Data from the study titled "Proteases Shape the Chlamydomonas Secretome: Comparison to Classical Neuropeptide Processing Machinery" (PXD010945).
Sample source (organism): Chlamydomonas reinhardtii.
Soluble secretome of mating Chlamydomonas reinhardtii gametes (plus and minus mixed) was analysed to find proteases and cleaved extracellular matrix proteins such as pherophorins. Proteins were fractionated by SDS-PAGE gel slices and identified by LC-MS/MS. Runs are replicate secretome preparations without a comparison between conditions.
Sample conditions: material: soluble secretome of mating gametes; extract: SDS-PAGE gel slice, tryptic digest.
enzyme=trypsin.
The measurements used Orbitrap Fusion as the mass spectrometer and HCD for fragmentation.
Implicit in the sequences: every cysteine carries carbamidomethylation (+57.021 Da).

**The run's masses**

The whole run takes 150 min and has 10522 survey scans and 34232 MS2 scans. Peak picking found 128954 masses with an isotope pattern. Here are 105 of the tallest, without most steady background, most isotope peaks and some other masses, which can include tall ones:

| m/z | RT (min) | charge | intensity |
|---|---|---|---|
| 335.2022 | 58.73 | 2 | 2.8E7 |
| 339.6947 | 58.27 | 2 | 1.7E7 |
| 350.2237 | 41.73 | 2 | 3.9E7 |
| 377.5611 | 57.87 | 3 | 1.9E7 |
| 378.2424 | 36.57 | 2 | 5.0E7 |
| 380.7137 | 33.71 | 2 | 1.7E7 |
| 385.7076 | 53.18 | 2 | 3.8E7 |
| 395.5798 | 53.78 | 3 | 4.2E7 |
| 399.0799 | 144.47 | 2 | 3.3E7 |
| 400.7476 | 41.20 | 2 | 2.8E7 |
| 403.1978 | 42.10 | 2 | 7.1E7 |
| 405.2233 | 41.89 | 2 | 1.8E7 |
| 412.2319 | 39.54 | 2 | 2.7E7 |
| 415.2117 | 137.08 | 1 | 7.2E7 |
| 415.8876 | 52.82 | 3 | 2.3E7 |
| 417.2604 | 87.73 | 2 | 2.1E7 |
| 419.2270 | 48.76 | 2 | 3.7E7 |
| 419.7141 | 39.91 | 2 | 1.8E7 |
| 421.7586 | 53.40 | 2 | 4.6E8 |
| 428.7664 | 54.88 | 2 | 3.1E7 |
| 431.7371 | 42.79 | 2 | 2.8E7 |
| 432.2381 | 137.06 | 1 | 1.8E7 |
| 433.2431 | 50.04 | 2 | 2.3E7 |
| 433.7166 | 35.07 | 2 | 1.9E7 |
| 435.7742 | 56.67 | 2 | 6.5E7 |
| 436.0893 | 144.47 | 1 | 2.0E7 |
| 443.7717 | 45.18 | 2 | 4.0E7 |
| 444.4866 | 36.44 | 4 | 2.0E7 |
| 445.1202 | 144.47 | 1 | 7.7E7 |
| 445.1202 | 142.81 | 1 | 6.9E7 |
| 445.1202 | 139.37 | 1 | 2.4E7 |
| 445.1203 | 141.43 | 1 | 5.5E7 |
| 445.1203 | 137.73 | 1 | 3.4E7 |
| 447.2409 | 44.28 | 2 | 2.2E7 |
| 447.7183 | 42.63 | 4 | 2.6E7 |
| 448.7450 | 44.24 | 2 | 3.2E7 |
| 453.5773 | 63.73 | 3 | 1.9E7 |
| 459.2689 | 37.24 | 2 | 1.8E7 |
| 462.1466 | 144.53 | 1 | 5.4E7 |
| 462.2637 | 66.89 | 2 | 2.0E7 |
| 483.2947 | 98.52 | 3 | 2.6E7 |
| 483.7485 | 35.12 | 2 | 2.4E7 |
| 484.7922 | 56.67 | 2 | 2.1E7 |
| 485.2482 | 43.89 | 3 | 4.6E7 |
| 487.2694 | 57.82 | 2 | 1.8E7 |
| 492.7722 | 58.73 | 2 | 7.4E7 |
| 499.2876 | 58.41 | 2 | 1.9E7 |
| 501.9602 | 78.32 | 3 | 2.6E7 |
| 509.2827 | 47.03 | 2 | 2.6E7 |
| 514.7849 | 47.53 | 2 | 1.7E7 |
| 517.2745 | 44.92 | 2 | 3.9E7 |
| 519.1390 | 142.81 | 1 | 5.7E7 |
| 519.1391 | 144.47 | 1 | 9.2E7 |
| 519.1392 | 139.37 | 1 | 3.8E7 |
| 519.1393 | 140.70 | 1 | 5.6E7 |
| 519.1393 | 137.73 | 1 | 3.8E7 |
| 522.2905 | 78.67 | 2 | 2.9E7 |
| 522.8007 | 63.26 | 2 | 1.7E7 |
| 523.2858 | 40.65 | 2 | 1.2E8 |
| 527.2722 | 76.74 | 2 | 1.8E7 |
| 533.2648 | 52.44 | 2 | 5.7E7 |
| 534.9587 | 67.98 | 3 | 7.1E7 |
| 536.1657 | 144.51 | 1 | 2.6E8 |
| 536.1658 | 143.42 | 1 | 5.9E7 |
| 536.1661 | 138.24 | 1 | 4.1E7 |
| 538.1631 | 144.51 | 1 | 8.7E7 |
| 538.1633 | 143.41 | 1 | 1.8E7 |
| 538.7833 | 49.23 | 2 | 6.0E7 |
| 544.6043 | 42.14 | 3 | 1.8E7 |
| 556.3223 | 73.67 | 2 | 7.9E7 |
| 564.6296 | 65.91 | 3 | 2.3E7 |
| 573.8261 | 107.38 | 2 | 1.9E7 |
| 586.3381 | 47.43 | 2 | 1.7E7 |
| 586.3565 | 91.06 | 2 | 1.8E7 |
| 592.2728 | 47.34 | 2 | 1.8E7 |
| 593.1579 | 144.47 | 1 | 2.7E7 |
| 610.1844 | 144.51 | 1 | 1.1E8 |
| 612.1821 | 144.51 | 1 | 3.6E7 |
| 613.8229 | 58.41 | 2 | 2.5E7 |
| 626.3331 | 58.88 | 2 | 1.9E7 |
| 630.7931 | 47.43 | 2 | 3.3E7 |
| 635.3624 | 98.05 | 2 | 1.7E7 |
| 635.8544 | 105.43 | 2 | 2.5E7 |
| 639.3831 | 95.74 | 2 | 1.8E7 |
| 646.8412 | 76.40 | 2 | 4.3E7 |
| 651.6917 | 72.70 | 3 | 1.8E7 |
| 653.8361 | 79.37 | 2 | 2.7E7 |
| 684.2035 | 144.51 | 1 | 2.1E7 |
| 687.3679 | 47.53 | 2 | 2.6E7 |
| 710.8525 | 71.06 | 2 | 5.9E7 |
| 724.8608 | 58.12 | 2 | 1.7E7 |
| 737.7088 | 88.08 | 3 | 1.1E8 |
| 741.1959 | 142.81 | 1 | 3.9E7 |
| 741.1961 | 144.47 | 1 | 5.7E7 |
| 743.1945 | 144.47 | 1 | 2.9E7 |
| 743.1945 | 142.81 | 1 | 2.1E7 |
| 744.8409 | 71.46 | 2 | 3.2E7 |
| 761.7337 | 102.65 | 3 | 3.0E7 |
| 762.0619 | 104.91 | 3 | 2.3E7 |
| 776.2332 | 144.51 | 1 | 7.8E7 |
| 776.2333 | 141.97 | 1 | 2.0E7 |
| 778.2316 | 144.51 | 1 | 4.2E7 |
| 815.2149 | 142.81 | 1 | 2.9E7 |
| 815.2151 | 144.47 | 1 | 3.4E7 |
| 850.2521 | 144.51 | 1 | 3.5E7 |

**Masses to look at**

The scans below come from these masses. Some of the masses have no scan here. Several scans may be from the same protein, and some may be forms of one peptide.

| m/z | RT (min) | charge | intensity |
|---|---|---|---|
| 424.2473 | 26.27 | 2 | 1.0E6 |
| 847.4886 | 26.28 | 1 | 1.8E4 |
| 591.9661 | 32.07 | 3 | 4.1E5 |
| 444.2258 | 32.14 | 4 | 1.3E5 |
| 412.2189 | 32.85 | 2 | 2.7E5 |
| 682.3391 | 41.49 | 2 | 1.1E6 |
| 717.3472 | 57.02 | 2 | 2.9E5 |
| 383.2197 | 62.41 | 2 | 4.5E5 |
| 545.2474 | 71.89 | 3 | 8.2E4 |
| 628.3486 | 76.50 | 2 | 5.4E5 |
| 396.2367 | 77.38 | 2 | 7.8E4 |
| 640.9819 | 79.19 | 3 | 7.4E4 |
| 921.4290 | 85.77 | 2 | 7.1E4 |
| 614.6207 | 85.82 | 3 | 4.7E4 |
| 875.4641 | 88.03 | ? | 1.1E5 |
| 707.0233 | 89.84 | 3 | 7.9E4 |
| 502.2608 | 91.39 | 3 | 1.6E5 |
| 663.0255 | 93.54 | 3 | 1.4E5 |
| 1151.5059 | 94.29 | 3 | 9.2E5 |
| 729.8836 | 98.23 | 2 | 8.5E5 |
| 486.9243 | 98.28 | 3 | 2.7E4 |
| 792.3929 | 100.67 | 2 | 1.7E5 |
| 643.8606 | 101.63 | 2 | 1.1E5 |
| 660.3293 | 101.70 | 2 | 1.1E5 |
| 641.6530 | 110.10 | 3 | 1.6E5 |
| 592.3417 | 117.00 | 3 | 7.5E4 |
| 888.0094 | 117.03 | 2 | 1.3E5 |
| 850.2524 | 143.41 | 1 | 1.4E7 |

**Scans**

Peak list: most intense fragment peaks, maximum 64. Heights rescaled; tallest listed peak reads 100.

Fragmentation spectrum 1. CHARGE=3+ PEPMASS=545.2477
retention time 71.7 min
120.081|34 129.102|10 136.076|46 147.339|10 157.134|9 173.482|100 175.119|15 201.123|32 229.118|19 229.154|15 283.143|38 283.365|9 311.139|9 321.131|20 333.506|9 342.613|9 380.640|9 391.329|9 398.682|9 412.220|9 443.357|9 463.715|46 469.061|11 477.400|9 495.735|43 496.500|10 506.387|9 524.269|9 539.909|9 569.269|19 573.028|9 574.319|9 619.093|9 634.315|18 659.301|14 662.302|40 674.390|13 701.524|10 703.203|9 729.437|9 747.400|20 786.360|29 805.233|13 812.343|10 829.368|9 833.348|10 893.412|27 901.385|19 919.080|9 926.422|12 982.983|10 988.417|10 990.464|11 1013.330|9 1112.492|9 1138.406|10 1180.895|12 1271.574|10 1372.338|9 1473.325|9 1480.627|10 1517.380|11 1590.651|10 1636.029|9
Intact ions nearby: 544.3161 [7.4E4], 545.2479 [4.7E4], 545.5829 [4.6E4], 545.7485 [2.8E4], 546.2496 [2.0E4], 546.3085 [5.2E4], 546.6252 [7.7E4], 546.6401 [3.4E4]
Ions assigned: 175.119 (y1 +R), 659.301 (y5), 398.682 (y6++ +H), 893.412 (y7 +P), 990.464 (y8 +P), 495.735 (y8++), 569.269 (y9++ +F), 662.302 (y11++ +AD), 311.139 (b2 +FY), 283.143 (a2), 120.081 (Imm-F), 136.076 (Imm-Y)
Sequence: FYADFPPHPEEER (near certain)
From: Peptidase M20 dimerisation domain-containing protein (CHLRE_02g105500v5, A8I459)

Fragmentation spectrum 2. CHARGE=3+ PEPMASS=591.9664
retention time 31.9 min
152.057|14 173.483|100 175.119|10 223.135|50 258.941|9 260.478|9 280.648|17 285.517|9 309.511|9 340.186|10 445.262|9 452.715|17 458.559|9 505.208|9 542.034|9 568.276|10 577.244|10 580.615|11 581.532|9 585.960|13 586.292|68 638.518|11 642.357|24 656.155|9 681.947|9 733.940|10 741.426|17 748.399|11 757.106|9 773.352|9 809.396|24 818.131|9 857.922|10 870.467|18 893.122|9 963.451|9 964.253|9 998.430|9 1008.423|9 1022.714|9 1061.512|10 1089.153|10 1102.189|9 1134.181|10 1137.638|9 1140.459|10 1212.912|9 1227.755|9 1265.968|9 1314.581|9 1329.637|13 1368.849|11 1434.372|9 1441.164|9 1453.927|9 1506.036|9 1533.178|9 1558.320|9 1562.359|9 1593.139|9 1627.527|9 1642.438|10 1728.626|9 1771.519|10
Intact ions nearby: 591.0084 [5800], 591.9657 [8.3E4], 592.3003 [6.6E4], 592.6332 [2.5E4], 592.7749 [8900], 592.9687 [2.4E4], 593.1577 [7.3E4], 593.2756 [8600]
Ions assigned: 175.119 (y1 +R), 445.262 (y3 +NR), 223.135 (y3++), 280.648 (y4++ +D), 452.715 (y7++ +NTE), 809.396 (y14++), 642.357 (b6), 741.426 (b7 +V), 870.467 (b8 +E), 1329.637 (b12), 773.352 (y6-NH3), 585.960 (parent-H2O+++), 586.292 (parent-NH3+++)
Sequence: RLESVGVENTEDNRR (near certain)
From: Fructose-bisphosphate aldolase (CHLRE_01g006950v5, A8JCY4)

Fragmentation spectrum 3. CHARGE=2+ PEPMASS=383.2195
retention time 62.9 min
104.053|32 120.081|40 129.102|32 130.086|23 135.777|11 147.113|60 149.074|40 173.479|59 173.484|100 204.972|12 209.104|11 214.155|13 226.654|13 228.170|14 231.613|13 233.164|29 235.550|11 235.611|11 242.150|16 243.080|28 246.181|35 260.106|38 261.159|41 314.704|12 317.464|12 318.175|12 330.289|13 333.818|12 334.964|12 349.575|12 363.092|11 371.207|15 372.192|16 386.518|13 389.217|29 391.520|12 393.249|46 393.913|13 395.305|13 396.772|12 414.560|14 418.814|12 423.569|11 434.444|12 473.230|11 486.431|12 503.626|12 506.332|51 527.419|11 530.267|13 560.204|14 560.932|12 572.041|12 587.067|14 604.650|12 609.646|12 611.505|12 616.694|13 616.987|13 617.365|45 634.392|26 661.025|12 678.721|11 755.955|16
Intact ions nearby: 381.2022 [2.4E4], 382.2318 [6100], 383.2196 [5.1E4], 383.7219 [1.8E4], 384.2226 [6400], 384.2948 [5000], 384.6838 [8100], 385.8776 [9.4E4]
Ions assigned: none made
Sequence: not identified

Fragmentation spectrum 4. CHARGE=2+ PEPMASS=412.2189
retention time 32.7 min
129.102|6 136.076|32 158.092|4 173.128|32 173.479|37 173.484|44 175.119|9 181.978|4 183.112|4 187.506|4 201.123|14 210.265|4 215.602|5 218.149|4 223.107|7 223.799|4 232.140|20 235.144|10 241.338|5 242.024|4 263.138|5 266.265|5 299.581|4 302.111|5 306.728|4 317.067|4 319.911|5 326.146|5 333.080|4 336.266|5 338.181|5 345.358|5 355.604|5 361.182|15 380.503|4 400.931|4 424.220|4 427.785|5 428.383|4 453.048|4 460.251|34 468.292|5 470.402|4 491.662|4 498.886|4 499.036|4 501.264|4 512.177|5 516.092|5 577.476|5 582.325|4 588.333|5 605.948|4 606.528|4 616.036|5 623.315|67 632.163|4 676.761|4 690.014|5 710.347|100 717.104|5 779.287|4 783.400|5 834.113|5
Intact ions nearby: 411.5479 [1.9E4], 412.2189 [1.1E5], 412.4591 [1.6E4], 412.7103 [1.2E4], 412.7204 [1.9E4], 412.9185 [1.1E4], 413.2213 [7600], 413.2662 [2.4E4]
Ions assigned: 175.119 (y1 +R), 232.140 (y2 +G), 361.182 (y3 +E), 460.251 (y4 +V), 623.315 (y5 +Y), 710.347 (y6 +S), 201.123 (b2 +IS), 158.092 (y1-NH3), 183.112 (b2-H2O), 173.128 (a2), 235.144 (int(YV-CO)), 263.138 (int(YV)), 136.076 (Imm-Y)
Sequence: ISYVEGR (near certain)
From: Peptidase M20 dimerisation domain-containing protein (CHLRE_02g105500v5, A8I459)

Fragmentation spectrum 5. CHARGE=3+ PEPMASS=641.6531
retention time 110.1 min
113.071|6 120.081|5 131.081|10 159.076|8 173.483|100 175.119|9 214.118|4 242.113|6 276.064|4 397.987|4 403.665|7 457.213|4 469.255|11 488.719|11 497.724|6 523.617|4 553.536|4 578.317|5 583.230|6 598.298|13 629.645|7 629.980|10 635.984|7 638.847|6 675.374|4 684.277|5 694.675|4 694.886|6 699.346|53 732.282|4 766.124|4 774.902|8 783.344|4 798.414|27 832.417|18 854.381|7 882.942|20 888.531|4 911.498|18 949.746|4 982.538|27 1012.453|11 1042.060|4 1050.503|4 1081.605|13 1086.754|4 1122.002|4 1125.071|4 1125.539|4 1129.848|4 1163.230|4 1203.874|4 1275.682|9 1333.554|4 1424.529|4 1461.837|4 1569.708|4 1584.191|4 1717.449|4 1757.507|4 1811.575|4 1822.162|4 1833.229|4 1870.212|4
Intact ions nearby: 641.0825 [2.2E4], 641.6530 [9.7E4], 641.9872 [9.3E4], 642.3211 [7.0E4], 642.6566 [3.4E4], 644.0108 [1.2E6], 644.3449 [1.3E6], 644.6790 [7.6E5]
Ions assigned: 175.119 (y1 +R), 469.255 (y3 +FF), 598.298 (y4 +E), 699.346 (y5 +T), 798.414 (y6 +V), 911.498 (y7 +L), 982.538 (y8 +A), 1081.605 (y9 +V), 1275.682 (y11 +GH), 694.886 (y12++ +L), 774.902 (y13++ +C), 832.417 (y14++ +D), 882.942 (y15++ +T), 159.076 (b2 +GT), 1012.453 (b10), 1125.539 (b11 +L), 242.113 (b3-H2O), 497.724 (b10-H2O++), 131.081 (a2), 276.064 (int(DC)), 120.081 (Imm-F)
Sequence: GTTDCLGHVALVTEFFR (near certain)
From: Peptidase M20 dimerisation domain-containing protein (CHLRE_02g105500v5, A8I459)

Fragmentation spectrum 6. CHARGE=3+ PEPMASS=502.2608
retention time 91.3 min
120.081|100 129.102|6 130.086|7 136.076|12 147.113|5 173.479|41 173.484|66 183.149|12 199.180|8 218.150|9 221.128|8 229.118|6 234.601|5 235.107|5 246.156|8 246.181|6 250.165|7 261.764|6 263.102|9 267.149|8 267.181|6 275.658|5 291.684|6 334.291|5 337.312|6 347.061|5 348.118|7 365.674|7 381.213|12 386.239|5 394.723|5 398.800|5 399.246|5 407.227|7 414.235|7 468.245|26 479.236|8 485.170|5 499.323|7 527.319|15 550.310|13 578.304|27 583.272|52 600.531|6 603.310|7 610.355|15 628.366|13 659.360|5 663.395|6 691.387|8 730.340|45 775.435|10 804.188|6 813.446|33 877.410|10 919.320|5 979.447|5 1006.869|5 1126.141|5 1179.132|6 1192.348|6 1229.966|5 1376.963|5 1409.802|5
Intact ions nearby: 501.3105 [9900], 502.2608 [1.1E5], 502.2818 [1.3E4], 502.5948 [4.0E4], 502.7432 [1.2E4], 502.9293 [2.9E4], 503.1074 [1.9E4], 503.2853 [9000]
Ions assigned: 147.113 (y1 +K), 218.150 (y2 +A), 381.213 (y3 +Y), 468.245 (y4 +S), 583.272 (y5 +D), 730.340 (y6 +F), 365.674 (y6++), 877.410 (y7 +F), 414.235 (b4), 527.319 (b5 +L), 628.366 (b6 +T), 775.435 (b7 +F), 129.102 (y1-H2O), 130.086 (y1-NH3), 267.181 (b3-H2O), 610.355 (b6-H2O), 386.239 (a4), 499.323 (a5), 229.118 (int(VE)), 235.107 (int(YA)), 263.102 (int(FD)), 120.081 (Imm-F), 136.076 (Imm-Y)
Sequence: GKVELTFFDSYAK (near certain)
From: Peptidase M20 dimerisation domain-containing protein (CHLRE_02g105500v5, A8I459)

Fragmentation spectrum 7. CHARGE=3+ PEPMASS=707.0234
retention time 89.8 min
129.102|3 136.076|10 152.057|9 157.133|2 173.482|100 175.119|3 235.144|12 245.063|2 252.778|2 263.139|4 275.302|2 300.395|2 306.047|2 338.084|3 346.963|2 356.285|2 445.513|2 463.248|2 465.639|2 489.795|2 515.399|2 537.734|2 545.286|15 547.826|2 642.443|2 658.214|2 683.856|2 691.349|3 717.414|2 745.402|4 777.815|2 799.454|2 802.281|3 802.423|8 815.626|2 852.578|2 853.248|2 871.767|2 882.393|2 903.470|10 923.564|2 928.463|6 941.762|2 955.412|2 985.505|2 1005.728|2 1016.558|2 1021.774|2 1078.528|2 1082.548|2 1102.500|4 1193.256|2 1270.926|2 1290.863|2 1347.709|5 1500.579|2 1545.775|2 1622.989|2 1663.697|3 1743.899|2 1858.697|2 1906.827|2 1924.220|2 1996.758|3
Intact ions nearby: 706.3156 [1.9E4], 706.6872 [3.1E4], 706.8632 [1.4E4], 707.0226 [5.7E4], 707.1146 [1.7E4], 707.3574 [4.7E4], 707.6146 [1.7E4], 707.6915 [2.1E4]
Ions assigned: 175.119 (y1 +R), 545.286 (y4 +PCI), 745.402 (y6 +SL), 802.423 (y7 +G), 903.470 (y8 +T), 1016.558 (y9 +I), 1347.709 (y12 +PYA), 928.463 (y16++), 263.139 (b2 +VY), 1102.500 (b9), 235.144 (a2), 136.076 (Imm-Y)
Sequence: VYGYCKPYAITGSLPCIR at M+1 (very likely)
From: Peptidase M20 dimerisation domain-containing protein (CHLRE_02g105500v5, A8I459)

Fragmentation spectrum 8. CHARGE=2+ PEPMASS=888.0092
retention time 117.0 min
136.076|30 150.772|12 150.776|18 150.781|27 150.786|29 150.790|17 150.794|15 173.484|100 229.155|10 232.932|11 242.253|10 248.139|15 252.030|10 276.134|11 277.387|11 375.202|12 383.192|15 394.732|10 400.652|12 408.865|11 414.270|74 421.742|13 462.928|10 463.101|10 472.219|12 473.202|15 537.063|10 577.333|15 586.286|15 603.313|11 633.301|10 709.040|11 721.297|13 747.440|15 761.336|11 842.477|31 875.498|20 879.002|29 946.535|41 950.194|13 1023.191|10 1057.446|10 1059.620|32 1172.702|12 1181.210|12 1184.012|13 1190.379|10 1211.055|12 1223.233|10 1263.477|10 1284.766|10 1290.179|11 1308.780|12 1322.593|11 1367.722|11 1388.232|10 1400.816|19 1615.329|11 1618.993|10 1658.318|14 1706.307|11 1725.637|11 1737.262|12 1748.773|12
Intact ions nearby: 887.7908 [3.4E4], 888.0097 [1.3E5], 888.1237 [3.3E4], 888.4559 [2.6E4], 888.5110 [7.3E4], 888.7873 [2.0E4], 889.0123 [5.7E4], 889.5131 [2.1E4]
Ions assigned: 414.270 (y4), 577.333 (y5 +Y), 747.440 (y7 +GI), 875.498 (y8 +Q), 946.535 (y9 +A), 1059.620 (y10 +L), 1172.702 (y11 +L), 1400.816 (y13 +DI), 276.134 (b2 +QF), 375.202 (b3 +V), 603.313 (b5 +DI), 472.219 (b4-H2O), 473.202 (b4-NH3), 586.286 (b5-NH3), 248.139 (a2), 879.002 (parent-H2O++), 136.076 (Imm-Y)
Sequence: QFVDILLAQGIYPGIK (near certain)
From: Fructose-bisphosphate aldolase (CHLRE_01g006950v5, A8JCY4)

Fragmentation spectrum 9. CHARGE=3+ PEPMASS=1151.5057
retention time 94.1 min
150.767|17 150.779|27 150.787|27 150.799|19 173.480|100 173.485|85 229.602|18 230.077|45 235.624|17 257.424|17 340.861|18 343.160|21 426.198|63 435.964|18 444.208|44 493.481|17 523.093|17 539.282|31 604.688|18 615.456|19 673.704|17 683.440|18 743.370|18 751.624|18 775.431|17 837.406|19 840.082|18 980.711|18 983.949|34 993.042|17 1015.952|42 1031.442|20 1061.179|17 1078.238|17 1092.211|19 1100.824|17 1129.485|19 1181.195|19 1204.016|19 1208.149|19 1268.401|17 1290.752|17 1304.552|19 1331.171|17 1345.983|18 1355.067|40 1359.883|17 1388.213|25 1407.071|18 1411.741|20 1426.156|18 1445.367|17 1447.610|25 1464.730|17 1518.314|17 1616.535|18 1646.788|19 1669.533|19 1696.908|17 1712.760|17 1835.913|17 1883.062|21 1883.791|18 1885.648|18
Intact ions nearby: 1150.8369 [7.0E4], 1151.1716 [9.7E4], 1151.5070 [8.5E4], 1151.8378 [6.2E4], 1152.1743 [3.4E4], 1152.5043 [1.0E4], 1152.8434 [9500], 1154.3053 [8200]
Ions assigned: none made
Sequence: no confident match

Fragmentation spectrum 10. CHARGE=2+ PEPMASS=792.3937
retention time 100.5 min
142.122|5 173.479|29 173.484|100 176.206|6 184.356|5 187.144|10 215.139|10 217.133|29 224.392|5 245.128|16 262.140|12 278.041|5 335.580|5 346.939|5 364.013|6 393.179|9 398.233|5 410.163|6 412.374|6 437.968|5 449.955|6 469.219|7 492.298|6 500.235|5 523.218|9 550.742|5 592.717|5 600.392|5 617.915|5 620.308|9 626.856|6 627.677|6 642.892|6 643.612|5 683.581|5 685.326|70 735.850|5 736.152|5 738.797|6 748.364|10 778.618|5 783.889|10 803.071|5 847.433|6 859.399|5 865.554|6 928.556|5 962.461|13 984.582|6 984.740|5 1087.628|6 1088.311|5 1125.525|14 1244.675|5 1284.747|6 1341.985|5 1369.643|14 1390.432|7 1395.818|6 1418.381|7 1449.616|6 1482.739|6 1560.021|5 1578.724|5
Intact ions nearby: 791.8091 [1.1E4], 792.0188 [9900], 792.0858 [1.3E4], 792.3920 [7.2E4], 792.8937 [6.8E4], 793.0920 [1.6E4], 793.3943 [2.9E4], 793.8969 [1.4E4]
Ions assigned: 262.140 (y2 +DK), 393.179 (y3 +M), 620.308 (y5 +QV), 748.364 (y6 +Q), 847.433 (y7 +V), 962.461 (y8 +D), 1125.525 (y9 +Y), 1369.643 (y11 +PF), 685.326 (y11++), 735.850 (y12++ +T), 215.139 (b2 +IT), 187.144 (a2), 523.218 (int(PFYD))
Sequence: ITPFYDVQQVMDK (near certain)
From: Peptidase M20 dimerisation domain-containing protein (CHLRE_02g105500v5, A8I459)

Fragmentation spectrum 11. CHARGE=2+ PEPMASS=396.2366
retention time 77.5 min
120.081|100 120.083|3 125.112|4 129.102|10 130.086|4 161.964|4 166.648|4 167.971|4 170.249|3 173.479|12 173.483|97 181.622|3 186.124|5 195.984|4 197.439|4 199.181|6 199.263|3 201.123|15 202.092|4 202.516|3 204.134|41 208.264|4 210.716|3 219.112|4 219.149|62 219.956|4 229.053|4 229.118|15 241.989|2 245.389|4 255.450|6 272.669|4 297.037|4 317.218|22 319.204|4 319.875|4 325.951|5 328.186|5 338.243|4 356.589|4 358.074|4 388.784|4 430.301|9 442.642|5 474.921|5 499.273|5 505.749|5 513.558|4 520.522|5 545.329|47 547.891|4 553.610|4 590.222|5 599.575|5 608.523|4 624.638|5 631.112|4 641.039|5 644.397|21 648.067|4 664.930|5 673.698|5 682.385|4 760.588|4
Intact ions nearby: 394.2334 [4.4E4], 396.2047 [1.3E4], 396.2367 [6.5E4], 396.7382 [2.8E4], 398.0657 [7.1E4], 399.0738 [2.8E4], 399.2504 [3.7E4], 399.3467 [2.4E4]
Ions assigned: 204.134 (y2 +GK), 317.218 (y3 +L), 430.301 (y4 +L), 545.329 (y5 +D), 644.397 (y6 +V), 129.102 (y1-H2O), 130.086 (y1-NH3), 186.124 (y2-H2O), 219.149 (a2), 201.123 (int(DL-CO)), 229.118 (int(DL)), 328.186 (int(VDL)), 120.081 (Imm-F)
Sequence: FVDLLGK (near certain)
From: Peptidase M20 dimerisation domain-containing protein (CHLRE_02g105500v5, A8I459)

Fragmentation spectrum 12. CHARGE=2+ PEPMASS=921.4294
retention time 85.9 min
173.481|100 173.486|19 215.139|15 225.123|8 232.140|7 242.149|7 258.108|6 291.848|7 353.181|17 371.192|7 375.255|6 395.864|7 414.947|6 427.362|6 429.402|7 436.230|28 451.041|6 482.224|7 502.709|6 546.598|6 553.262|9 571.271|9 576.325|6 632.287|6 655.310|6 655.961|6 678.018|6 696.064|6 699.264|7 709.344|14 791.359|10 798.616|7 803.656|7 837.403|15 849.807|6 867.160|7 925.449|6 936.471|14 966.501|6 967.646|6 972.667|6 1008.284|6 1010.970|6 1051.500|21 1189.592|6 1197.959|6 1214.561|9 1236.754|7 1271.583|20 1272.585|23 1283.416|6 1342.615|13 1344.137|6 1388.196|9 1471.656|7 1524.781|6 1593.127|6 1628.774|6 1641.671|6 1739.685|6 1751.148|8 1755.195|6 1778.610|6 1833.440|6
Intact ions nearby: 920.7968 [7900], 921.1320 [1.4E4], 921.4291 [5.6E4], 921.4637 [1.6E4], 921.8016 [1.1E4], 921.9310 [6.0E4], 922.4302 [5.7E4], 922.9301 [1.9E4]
Ions assigned: 232.140 (y2 +GR), 436.230 (y4 +GF), 709.344 (y6 +CI), 837.403 (y7 +Q), 936.471 (y8 +V), 1051.500 (y9 +D), 1214.561 (y10 +Y), 1271.583 (y11 +G), 1342.615 (y12 +A), 1471.656 (y13 +E), 371.192 (b3 +ELQ), 571.271 (b5 +EA), 791.359 (b7 +GY), 225.123 (b2-H2O), 353.181 (b3-H2O), 482.224 (b4-H2O), 553.262 (b5-H2O), 215.139 (a2), 258.108 (int(EAG)), 1272.585 (y11 isotope)
Sequence: ELQEAGYDVQCIGFGR (near certain)
From: Peptidase M20 dimerisation domain-containing protein (CHLRE_02g105500v5, A8I459)

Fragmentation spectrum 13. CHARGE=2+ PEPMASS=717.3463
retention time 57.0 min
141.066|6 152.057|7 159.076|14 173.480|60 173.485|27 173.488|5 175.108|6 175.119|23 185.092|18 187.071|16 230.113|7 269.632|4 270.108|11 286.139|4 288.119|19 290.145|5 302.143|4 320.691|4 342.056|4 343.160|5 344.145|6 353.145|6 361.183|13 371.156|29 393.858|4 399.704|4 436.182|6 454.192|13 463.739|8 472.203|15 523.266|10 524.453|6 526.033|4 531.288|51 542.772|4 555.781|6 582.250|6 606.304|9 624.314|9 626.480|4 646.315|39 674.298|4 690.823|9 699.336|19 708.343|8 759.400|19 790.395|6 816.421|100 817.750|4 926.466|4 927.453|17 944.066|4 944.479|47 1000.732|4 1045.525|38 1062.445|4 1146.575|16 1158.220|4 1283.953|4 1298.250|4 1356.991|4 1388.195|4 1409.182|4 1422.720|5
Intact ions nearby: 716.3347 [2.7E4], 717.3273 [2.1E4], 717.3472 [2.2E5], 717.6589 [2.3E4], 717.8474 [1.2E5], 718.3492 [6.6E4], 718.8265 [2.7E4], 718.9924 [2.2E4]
Ions assigned: 175.119 (y1 +R), 290.145 (y2 +D), 361.183 (y3 +A), 531.288 (y5 +GL), 646.315 (y6 +D), 759.400 (y7 +L), 816.421 (y8 +G), 944.479 (y9 +Q), 1045.525 (y10 +T), 523.266 (y10++), 1146.575 (y11 +T), 624.314 (y12++ +T), 187.071 (b2 +GE), 288.119 (b3 +T), 399.704 (y8-H2O++), 926.466 (y9-H2O), 927.453 (y9-NH3), 463.739 (y9-H2O++), 270.108 (b3-H2O), 371.156 (b4-H2O), 472.203 (b5-H2O), 159.076 (a2), 708.343 (parent-H2O++), 230.113 (int(TQ)), 286.139 (int(GLD)), 343.160 (int(GLDG))
Sequence: GETTTQGLDGLADR (near certain)
From: Fructose-bisphosphate aldolase (CHLRE_01g006950v5, A8JCY4)

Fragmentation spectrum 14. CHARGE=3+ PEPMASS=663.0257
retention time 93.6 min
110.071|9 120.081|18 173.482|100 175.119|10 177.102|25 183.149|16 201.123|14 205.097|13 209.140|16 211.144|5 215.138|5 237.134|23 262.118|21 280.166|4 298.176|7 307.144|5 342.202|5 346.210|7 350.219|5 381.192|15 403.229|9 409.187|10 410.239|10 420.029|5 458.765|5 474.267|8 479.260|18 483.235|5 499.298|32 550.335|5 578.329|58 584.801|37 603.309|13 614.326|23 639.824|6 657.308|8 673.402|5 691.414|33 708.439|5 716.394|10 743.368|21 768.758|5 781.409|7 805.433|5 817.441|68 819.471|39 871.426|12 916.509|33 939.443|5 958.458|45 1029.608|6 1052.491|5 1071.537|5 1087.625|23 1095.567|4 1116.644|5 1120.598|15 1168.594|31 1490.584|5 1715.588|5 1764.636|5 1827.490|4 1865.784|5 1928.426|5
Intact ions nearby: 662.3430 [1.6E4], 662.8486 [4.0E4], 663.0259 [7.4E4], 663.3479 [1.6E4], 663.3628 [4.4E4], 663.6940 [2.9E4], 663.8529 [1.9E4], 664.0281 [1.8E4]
Ions assigned: 175.119 (y1 +R), 499.298 (y5), 614.326 (y6 +N[Deamidated]), 743.368 (y7 +E), 871.426 (y8 +Q), 958.458 (y9 +S), 1071.537 (y10 +L), 1168.594 (y11 +P), 584.801 (y11++), 237.134 (b2 +HV), 350.219 (b3 +L), 479.260 (b4 +E), 578.329 (b5 +V), 691.414 (b6 +L), 346.210 (b6++), 819.471 (b7 +Q), 410.239 (b7++), 458.765 (b8++ +P), 1029.608 (b9 +L), 1116.644 (b10 +S), 639.824 (y12-H2O++), 673.402 (b6-H2O), 209.140 (a2), 550.335 (a5), 183.149 (int(PL-CO)), 201.123 (int(LS)), 211.144 (int(PL)), 280.166 (int(PLS-H2O)), 298.176 (int(PLS)), 342.202 (int(VLE)), 110.071 (Imm-H)
Sequence: HVLEVLQPLSQEN[Deamidated]GGPLR (near certain)
From: Peptidase M20 dimerisation domain-containing protein (CHLRE_02g105500v5, A8I459)

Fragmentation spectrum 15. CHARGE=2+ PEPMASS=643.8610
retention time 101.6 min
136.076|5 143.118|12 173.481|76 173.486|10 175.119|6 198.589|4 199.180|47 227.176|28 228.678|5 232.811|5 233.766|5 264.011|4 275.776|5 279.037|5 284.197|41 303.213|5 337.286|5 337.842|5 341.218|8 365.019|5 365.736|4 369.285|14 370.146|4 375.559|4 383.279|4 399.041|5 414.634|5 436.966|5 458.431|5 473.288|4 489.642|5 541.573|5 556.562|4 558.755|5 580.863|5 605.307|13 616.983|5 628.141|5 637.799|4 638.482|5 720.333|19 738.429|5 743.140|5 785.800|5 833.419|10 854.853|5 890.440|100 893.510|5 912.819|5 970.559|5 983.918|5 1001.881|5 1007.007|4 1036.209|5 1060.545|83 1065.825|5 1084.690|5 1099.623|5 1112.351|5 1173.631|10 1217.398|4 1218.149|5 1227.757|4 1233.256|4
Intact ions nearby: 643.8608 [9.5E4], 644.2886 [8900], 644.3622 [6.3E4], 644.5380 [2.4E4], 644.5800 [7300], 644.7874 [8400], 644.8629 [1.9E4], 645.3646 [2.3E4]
Ions assigned: 175.119 (y1 +R), 605.307 (y5), 720.333 (y6 +D), 833.419 (y7 +I), 890.440 (y8 +G), 1060.545 (y10 +GI), 1173.631 (y11 +L), 227.176 (b2 +IL), 284.197 (b3 +G), 199.180 (a2), 341.218 (int(LGIG))
Sequence: ILGIGIDEMVAR (near certain)
From: Peptidase M20 dimerisation domain-containing protein (CHLRE_02g105500v5, A8I459)

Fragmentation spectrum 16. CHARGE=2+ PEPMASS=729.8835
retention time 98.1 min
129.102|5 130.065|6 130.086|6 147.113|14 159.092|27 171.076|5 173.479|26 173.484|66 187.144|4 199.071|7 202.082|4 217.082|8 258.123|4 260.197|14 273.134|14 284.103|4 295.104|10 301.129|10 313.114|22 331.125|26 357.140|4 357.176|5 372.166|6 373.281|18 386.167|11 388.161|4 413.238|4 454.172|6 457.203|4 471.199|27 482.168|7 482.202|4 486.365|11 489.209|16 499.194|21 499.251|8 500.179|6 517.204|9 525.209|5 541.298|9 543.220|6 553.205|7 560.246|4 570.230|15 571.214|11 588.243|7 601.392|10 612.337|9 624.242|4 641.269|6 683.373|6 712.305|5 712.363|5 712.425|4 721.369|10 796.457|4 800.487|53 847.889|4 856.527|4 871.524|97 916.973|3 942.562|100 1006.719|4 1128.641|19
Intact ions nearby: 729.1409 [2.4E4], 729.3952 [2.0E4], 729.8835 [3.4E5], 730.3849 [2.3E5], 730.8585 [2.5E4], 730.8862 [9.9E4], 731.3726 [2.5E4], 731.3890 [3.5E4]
Ions assigned: 147.113 (y1 +K), 260.197 (y2 +L), 373.281 (y3 +L), 486.365 (y4 +I), 601.392 (y5 +D), 800.487 (y7 +AQ), 871.524 (y8 +A), 942.562 (y9 +A), 1128.641 (y10 +W), 217.082 (b2 +ES), 331.125 (b3 +N), 517.204 (b4 +W), 588.243 (b5 +A), 129.102 (y1-H2O), 130.086 (y1-NH3), 712.425 (y6-NH3), 199.071 (b2-H2O), 313.114 (b3-H2O), 499.194 (b4-H2O), 500.179 (b4-NH3), 570.230 (b5-H2O), 571.214 (b5-NH3), 641.269 (b6-H2O), 712.305 (b7-H2O), 489.209 (a4), 560.246 (a5), 721.369 (parent-NH3++), 202.082 (int(SN)), 258.123 (int(WA)), 273.134 (int(NW-CO)), 301.129 (int(NW)), 357.176 (int(QDI)), 372.166 (int(NWA)), 386.167 (int(AAQD)), 388.161 (int(SNW)), 159.092 (Imm-W)
Sequence: ESNWAAAQDILLK (near certain)
From: Fructose-bisphosphate aldolase (CHLRE_01g006950v5, A8JCY4)

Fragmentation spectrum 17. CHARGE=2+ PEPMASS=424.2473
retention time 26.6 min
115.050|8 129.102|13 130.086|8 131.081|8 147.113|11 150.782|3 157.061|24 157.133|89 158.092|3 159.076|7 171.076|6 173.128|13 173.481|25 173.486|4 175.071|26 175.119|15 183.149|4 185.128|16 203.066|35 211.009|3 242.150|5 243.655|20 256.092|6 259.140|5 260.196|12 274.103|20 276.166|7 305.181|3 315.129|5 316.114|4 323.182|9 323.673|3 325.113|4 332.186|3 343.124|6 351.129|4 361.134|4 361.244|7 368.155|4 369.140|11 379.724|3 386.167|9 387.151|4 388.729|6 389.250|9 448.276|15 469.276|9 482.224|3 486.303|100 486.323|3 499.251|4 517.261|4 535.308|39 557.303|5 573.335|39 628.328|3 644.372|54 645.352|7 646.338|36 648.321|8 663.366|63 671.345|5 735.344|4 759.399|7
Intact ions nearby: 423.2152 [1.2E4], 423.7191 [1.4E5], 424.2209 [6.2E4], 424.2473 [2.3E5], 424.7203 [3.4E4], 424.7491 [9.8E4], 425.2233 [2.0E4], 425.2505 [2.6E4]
Ions assigned: 147.113 (y1 +K), 260.196 (y2 +L), 361.244 (y3 +T), 448.276 (y4 +S), 535.308 (y5 +S), 663.366 (y6 +Q), 332.186 (y6++), 388.729 (y7++ +L), 185.128 (b2 +AL), 129.102 (y1-H2O), 130.086 (y1-NH3), 645.352 (y6-H2O), 646.338 (y6-NH3), 323.182 (y6-H2O++), 323.673 (y6-NH3++), 379.724 (y7-H2O++), 157.133 (a2)
Sequence: ALQSSTLK (near certain)
From: Fructose-bisphosphate aldolase (CHLRE_01g006950v5, A8JCY4)
Likely interfering peptide: SDASPLTR/2 at m/z 423.72, with 175.119 (y1), 203.066 (b2), 274.103 (b3), 276.166 (y2), 361.134 (b4), 389.250 (y3), 486.303 (y4), 573.335 (y5), 644.372 (y6), 759.399 (y7)

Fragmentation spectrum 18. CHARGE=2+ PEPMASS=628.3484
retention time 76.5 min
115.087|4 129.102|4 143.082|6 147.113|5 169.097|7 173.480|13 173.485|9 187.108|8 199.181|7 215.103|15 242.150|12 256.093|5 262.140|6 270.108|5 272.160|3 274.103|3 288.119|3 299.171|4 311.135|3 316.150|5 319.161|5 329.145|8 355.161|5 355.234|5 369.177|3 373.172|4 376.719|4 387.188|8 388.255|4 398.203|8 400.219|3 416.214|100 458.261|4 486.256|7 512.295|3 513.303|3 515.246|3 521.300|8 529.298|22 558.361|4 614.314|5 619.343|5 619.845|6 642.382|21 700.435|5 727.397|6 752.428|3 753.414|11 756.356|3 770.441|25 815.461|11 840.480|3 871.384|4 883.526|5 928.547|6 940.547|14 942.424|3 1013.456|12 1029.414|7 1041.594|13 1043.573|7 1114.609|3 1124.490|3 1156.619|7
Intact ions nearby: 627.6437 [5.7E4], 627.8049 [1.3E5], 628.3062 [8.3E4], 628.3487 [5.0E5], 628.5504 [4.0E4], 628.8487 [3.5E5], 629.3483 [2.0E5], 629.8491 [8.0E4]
Ions assigned: 147.113 (y1 +K), 262.140 (y2 +D), 319.161 (y3 +G), 416.214 (y4 +P), 529.298 (y5 +L), 642.382 (y6 +I), 770.441 (y7 +Q), 883.526 (y8 +L), 940.547 (y9 +G), 1041.594 (y10 +T), 521.300 (y10++), 1156.619 (y11 +D), 215.103 (b2 +VD), 316.150 (b3 +T), 373.172 (b4 +G), 486.256 (b5 +L), 614.314 (b6 +Q), 727.397 (b7 +I), 840.480 (b8 +L), 129.102 (y1-H2O), 398.203 (y4-H2O), 752.428 (y7-H2O), 753.414 (y7-NH3), 376.719 (y7-H2O++), 512.295 (y10-H2O++), 355.161 (b4-H2O), 187.108 (a2), 458.261 (a5), 619.343 (parent-H2O++), 256.093 (int(DTG-H2O)), 270.108 (int(PGD)), 272.160 (int(TGL)), 274.103 (int(DTG)), 299.171 (int(GLQ)), 355.234 (int(LQI)), 387.188 (int(DTGL)), 400.219 (int(TGLQ)), 619.845 (parent-H2O++ isotope)
Sequence: VDTGLQILPGDK (near certain)
From: Fructose-bisphosphate aldolase (CHLRE_01g006950v5, A8JCY4)
Likely interfering peptide: IQAADFAFEDK/2 at m/z 627.80, with 242.150 (b2), 756.356 (y6), 871.384 (y7), 942.424 (y8), 1013.456 (y9)

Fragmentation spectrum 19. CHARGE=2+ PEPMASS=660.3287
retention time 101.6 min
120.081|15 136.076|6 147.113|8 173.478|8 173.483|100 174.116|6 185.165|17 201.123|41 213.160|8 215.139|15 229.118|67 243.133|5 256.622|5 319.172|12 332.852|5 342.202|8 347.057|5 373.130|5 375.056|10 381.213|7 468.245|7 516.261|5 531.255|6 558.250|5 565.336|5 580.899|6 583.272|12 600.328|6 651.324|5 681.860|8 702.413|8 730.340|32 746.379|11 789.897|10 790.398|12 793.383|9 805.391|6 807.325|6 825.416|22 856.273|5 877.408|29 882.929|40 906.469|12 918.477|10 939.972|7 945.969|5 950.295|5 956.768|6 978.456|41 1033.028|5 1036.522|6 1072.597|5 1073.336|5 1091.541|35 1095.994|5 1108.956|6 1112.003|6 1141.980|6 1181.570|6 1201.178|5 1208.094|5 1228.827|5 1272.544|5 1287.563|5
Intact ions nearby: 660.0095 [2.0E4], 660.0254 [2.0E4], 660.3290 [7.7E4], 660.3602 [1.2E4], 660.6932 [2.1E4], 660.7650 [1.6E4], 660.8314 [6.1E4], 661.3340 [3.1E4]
Compared with scan 6, this peptide measures about 185.12 Da lighter. Recurring here: that scan's y1, y3, y4, y5, y6 and y7. Shifted by that mass: scan 6's b4 to 229.118 (b2 here), b5 to 342.202 (b3 here).
Ions assigned: 147.113 (y1 +K), 381.213 (y3 +YA), 468.245 (y4 +S), 583.272 (y5 +D), 730.340 (y6 +F), 877.408 (y7 +F), 978.456 (y8 +T), 1091.541 (y9 +L), 229.118 (b2 +VE), 342.202 (b3 +L), 201.123 (a2), 651.324 (parent-H2O++), 120.081 (Imm-F), 136.076 (Imm-Y)
Sequence: VELTFFDSYAK (near certain)
From: Peptidase M20 dimerisation domain-containing protein (CHLRE_02g105500v5, A8I459)

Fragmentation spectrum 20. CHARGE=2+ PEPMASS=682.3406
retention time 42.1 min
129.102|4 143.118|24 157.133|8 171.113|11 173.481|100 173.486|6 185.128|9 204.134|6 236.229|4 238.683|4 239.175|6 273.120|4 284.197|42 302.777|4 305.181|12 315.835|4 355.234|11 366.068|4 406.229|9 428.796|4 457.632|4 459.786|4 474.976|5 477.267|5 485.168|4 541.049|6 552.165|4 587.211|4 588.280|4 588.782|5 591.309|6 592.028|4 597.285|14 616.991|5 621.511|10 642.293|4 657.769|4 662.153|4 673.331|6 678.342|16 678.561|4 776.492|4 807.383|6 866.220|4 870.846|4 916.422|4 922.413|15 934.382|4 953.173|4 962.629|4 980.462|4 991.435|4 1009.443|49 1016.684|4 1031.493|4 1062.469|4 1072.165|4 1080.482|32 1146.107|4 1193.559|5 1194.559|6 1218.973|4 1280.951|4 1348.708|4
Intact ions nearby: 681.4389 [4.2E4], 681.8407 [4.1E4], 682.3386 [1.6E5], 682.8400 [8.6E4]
Ions assigned: 204.134 (y2 +GK), 305.181 (y3 +T), 406.229 (y4 +T), 477.267 (y5 +A), 591.309 (y6 +N), 678.342 (y7 +S), 807.383 (y8 +E), 922.413 (y9 +D), 1009.443 (y10 +S), 1080.482 (y11 +A), 1193.559 (y12 +L), 597.285 (y12++), 171.113 (b2 +GI), 284.197 (b3 +L), 355.234 (b4 +A), 129.102 (y1-H2O), 991.435 (y10-H2O), 1062.469 (y11-H2O), 588.280 (y12-H2O++), 143.118 (a2), 673.331 (parent-H2O++), 157.133 (int(LA-CO)), 185.128 (int(LA)), 273.120 (int(SNA)), 588.782 (y12-H2O++ isotope), 1194.559 (y12 isotope)
Sequence: GILASDESNATTGK (near certain)
From: Fructose-bisphosphate aldolase (CHLRE_01g006950v5, A8JCY4)

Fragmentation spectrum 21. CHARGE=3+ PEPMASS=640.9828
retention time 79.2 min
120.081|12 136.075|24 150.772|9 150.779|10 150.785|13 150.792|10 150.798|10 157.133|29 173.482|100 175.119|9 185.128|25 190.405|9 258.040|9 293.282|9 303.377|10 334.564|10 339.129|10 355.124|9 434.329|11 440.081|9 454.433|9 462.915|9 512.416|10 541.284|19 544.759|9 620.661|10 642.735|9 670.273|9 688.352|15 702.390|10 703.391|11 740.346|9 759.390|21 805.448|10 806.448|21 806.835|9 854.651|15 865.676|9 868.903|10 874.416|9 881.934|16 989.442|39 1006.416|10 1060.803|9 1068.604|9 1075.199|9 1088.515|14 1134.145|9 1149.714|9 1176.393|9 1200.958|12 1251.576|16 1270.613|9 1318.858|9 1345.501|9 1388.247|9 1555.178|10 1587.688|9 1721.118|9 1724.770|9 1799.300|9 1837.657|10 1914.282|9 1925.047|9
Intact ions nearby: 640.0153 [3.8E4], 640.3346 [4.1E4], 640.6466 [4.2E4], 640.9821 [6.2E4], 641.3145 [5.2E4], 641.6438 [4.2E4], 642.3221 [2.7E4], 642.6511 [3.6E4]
Ions assigned: none made
Sequence: no reliable match

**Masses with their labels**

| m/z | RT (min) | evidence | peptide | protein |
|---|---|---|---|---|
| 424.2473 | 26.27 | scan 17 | ALQSSTLK | Fructose-bisphosphate aldolase (A8JCY4) |
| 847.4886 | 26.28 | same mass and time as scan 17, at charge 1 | ALQSSTLK | Fructose-bisphosphate aldolase (A8JCY4) |
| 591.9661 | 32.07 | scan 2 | RLESVGVENTEDNRR | Fructose-bisphosphate aldolase (A8JCY4) |
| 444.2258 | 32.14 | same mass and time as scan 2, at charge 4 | RLESVGVENTEDNRR | Fructose-bisphosphate aldolase (A8JCY4) |
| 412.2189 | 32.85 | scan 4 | ISYVEGR | Peptidase M20 dimerisation domain-containing protein (A8I459) |
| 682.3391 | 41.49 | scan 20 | GILASDESNATTGK | Fructose-bisphosphate aldolase (A8JCY4) |
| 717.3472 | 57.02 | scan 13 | GETTTQGLDGLADR | Fructose-bisphosphate aldolase (A8JCY4) |
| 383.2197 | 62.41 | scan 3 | no label | - |
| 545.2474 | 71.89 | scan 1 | FYADFPPHPEEER | Peptidase M20 dimerisation domain-containing protein (A8I459) |
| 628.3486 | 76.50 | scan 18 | VDTGLQILPGDK | Fructose-bisphosphate aldolase (A8JCY4) |
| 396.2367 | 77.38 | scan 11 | FVDLLGK | Peptidase M20 dimerisation domain-containing protein (A8I459) |
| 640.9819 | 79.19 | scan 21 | no label | - |
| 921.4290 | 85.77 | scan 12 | ELQEAGYDVQCIGFGR | Peptidase M20 dimerisation domain-containing protein (A8I459) |
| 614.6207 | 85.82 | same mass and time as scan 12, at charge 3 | ELQEAGYDVQCIGFGR | Peptidase M20 dimerisation domain-containing protein (A8I459) |
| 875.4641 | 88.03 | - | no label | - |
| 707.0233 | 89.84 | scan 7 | VYGYCKPYAITGSLPCIR at M+1 | Peptidase M20 dimerisation domain-containing protein (A8I459) |
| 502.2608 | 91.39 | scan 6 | GKVELTFFDSYAK | Peptidase M20 dimerisation domain-containing protein (A8I459) |
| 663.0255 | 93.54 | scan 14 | HVLEVLQPLSQEN[Deamidated]GGPLR | Peptidase M20 dimerisation domain-containing protein (A8I459) |
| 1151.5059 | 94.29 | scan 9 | no label | - |
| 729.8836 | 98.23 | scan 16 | ESNWAAAQDILLK | Fructose-bisphosphate aldolase (A8JCY4) |
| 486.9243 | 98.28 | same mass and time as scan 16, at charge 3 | ESNWAAAQDILLK | Fructose-bisphosphate aldolase (A8JCY4) |
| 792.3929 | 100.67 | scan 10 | ITPFYDVQQVMDK | Peptidase M20 dimerisation domain-containing protein (A8I459) |
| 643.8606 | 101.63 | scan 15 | ILGIGIDEMVAR | Peptidase M20 dimerisation domain-containing protein (A8I459) |
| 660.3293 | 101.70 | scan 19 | VELTFFDSYAK | Peptidase M20 dimerisation domain-containing protein (A8I459) |
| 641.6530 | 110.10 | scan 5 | GTTDCLGHVALVTEFFR | Peptidase M20 dimerisation domain-containing protein (A8I459) |
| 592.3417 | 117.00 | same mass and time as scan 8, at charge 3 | QFVDILLAQGIYPGIK | Fructose-bisphosphate aldolase (A8JCY4) |
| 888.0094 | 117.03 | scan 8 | QFVDILLAQGIYPGIK | Fructose-bisphosphate aldolase (A8JCY4) |
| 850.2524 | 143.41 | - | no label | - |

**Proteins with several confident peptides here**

- Scans 1, 4, 5, 6, 7, 10, 11, 12, 14, 15 and 19: 11 peptides of Peptidase M20 dimerisation domain-containing protein (CHLRE_02g105500v5, A8I459). These scans cover residues 13-19, 44-61, 65-71, 122-138, 164-175, 241-253, 289-301, 338-350 and 371-404 of its 437 residues.
- Scans 2, 8, 13, 16, 17, 18 and 20: 7 peptides of Fructose-bisphosphate aldolase (CHLRE_01g006950v5, A8JCY4). These scans cover residues 54-82, 117-158, 330-337 and 343-355 of its 391 residues.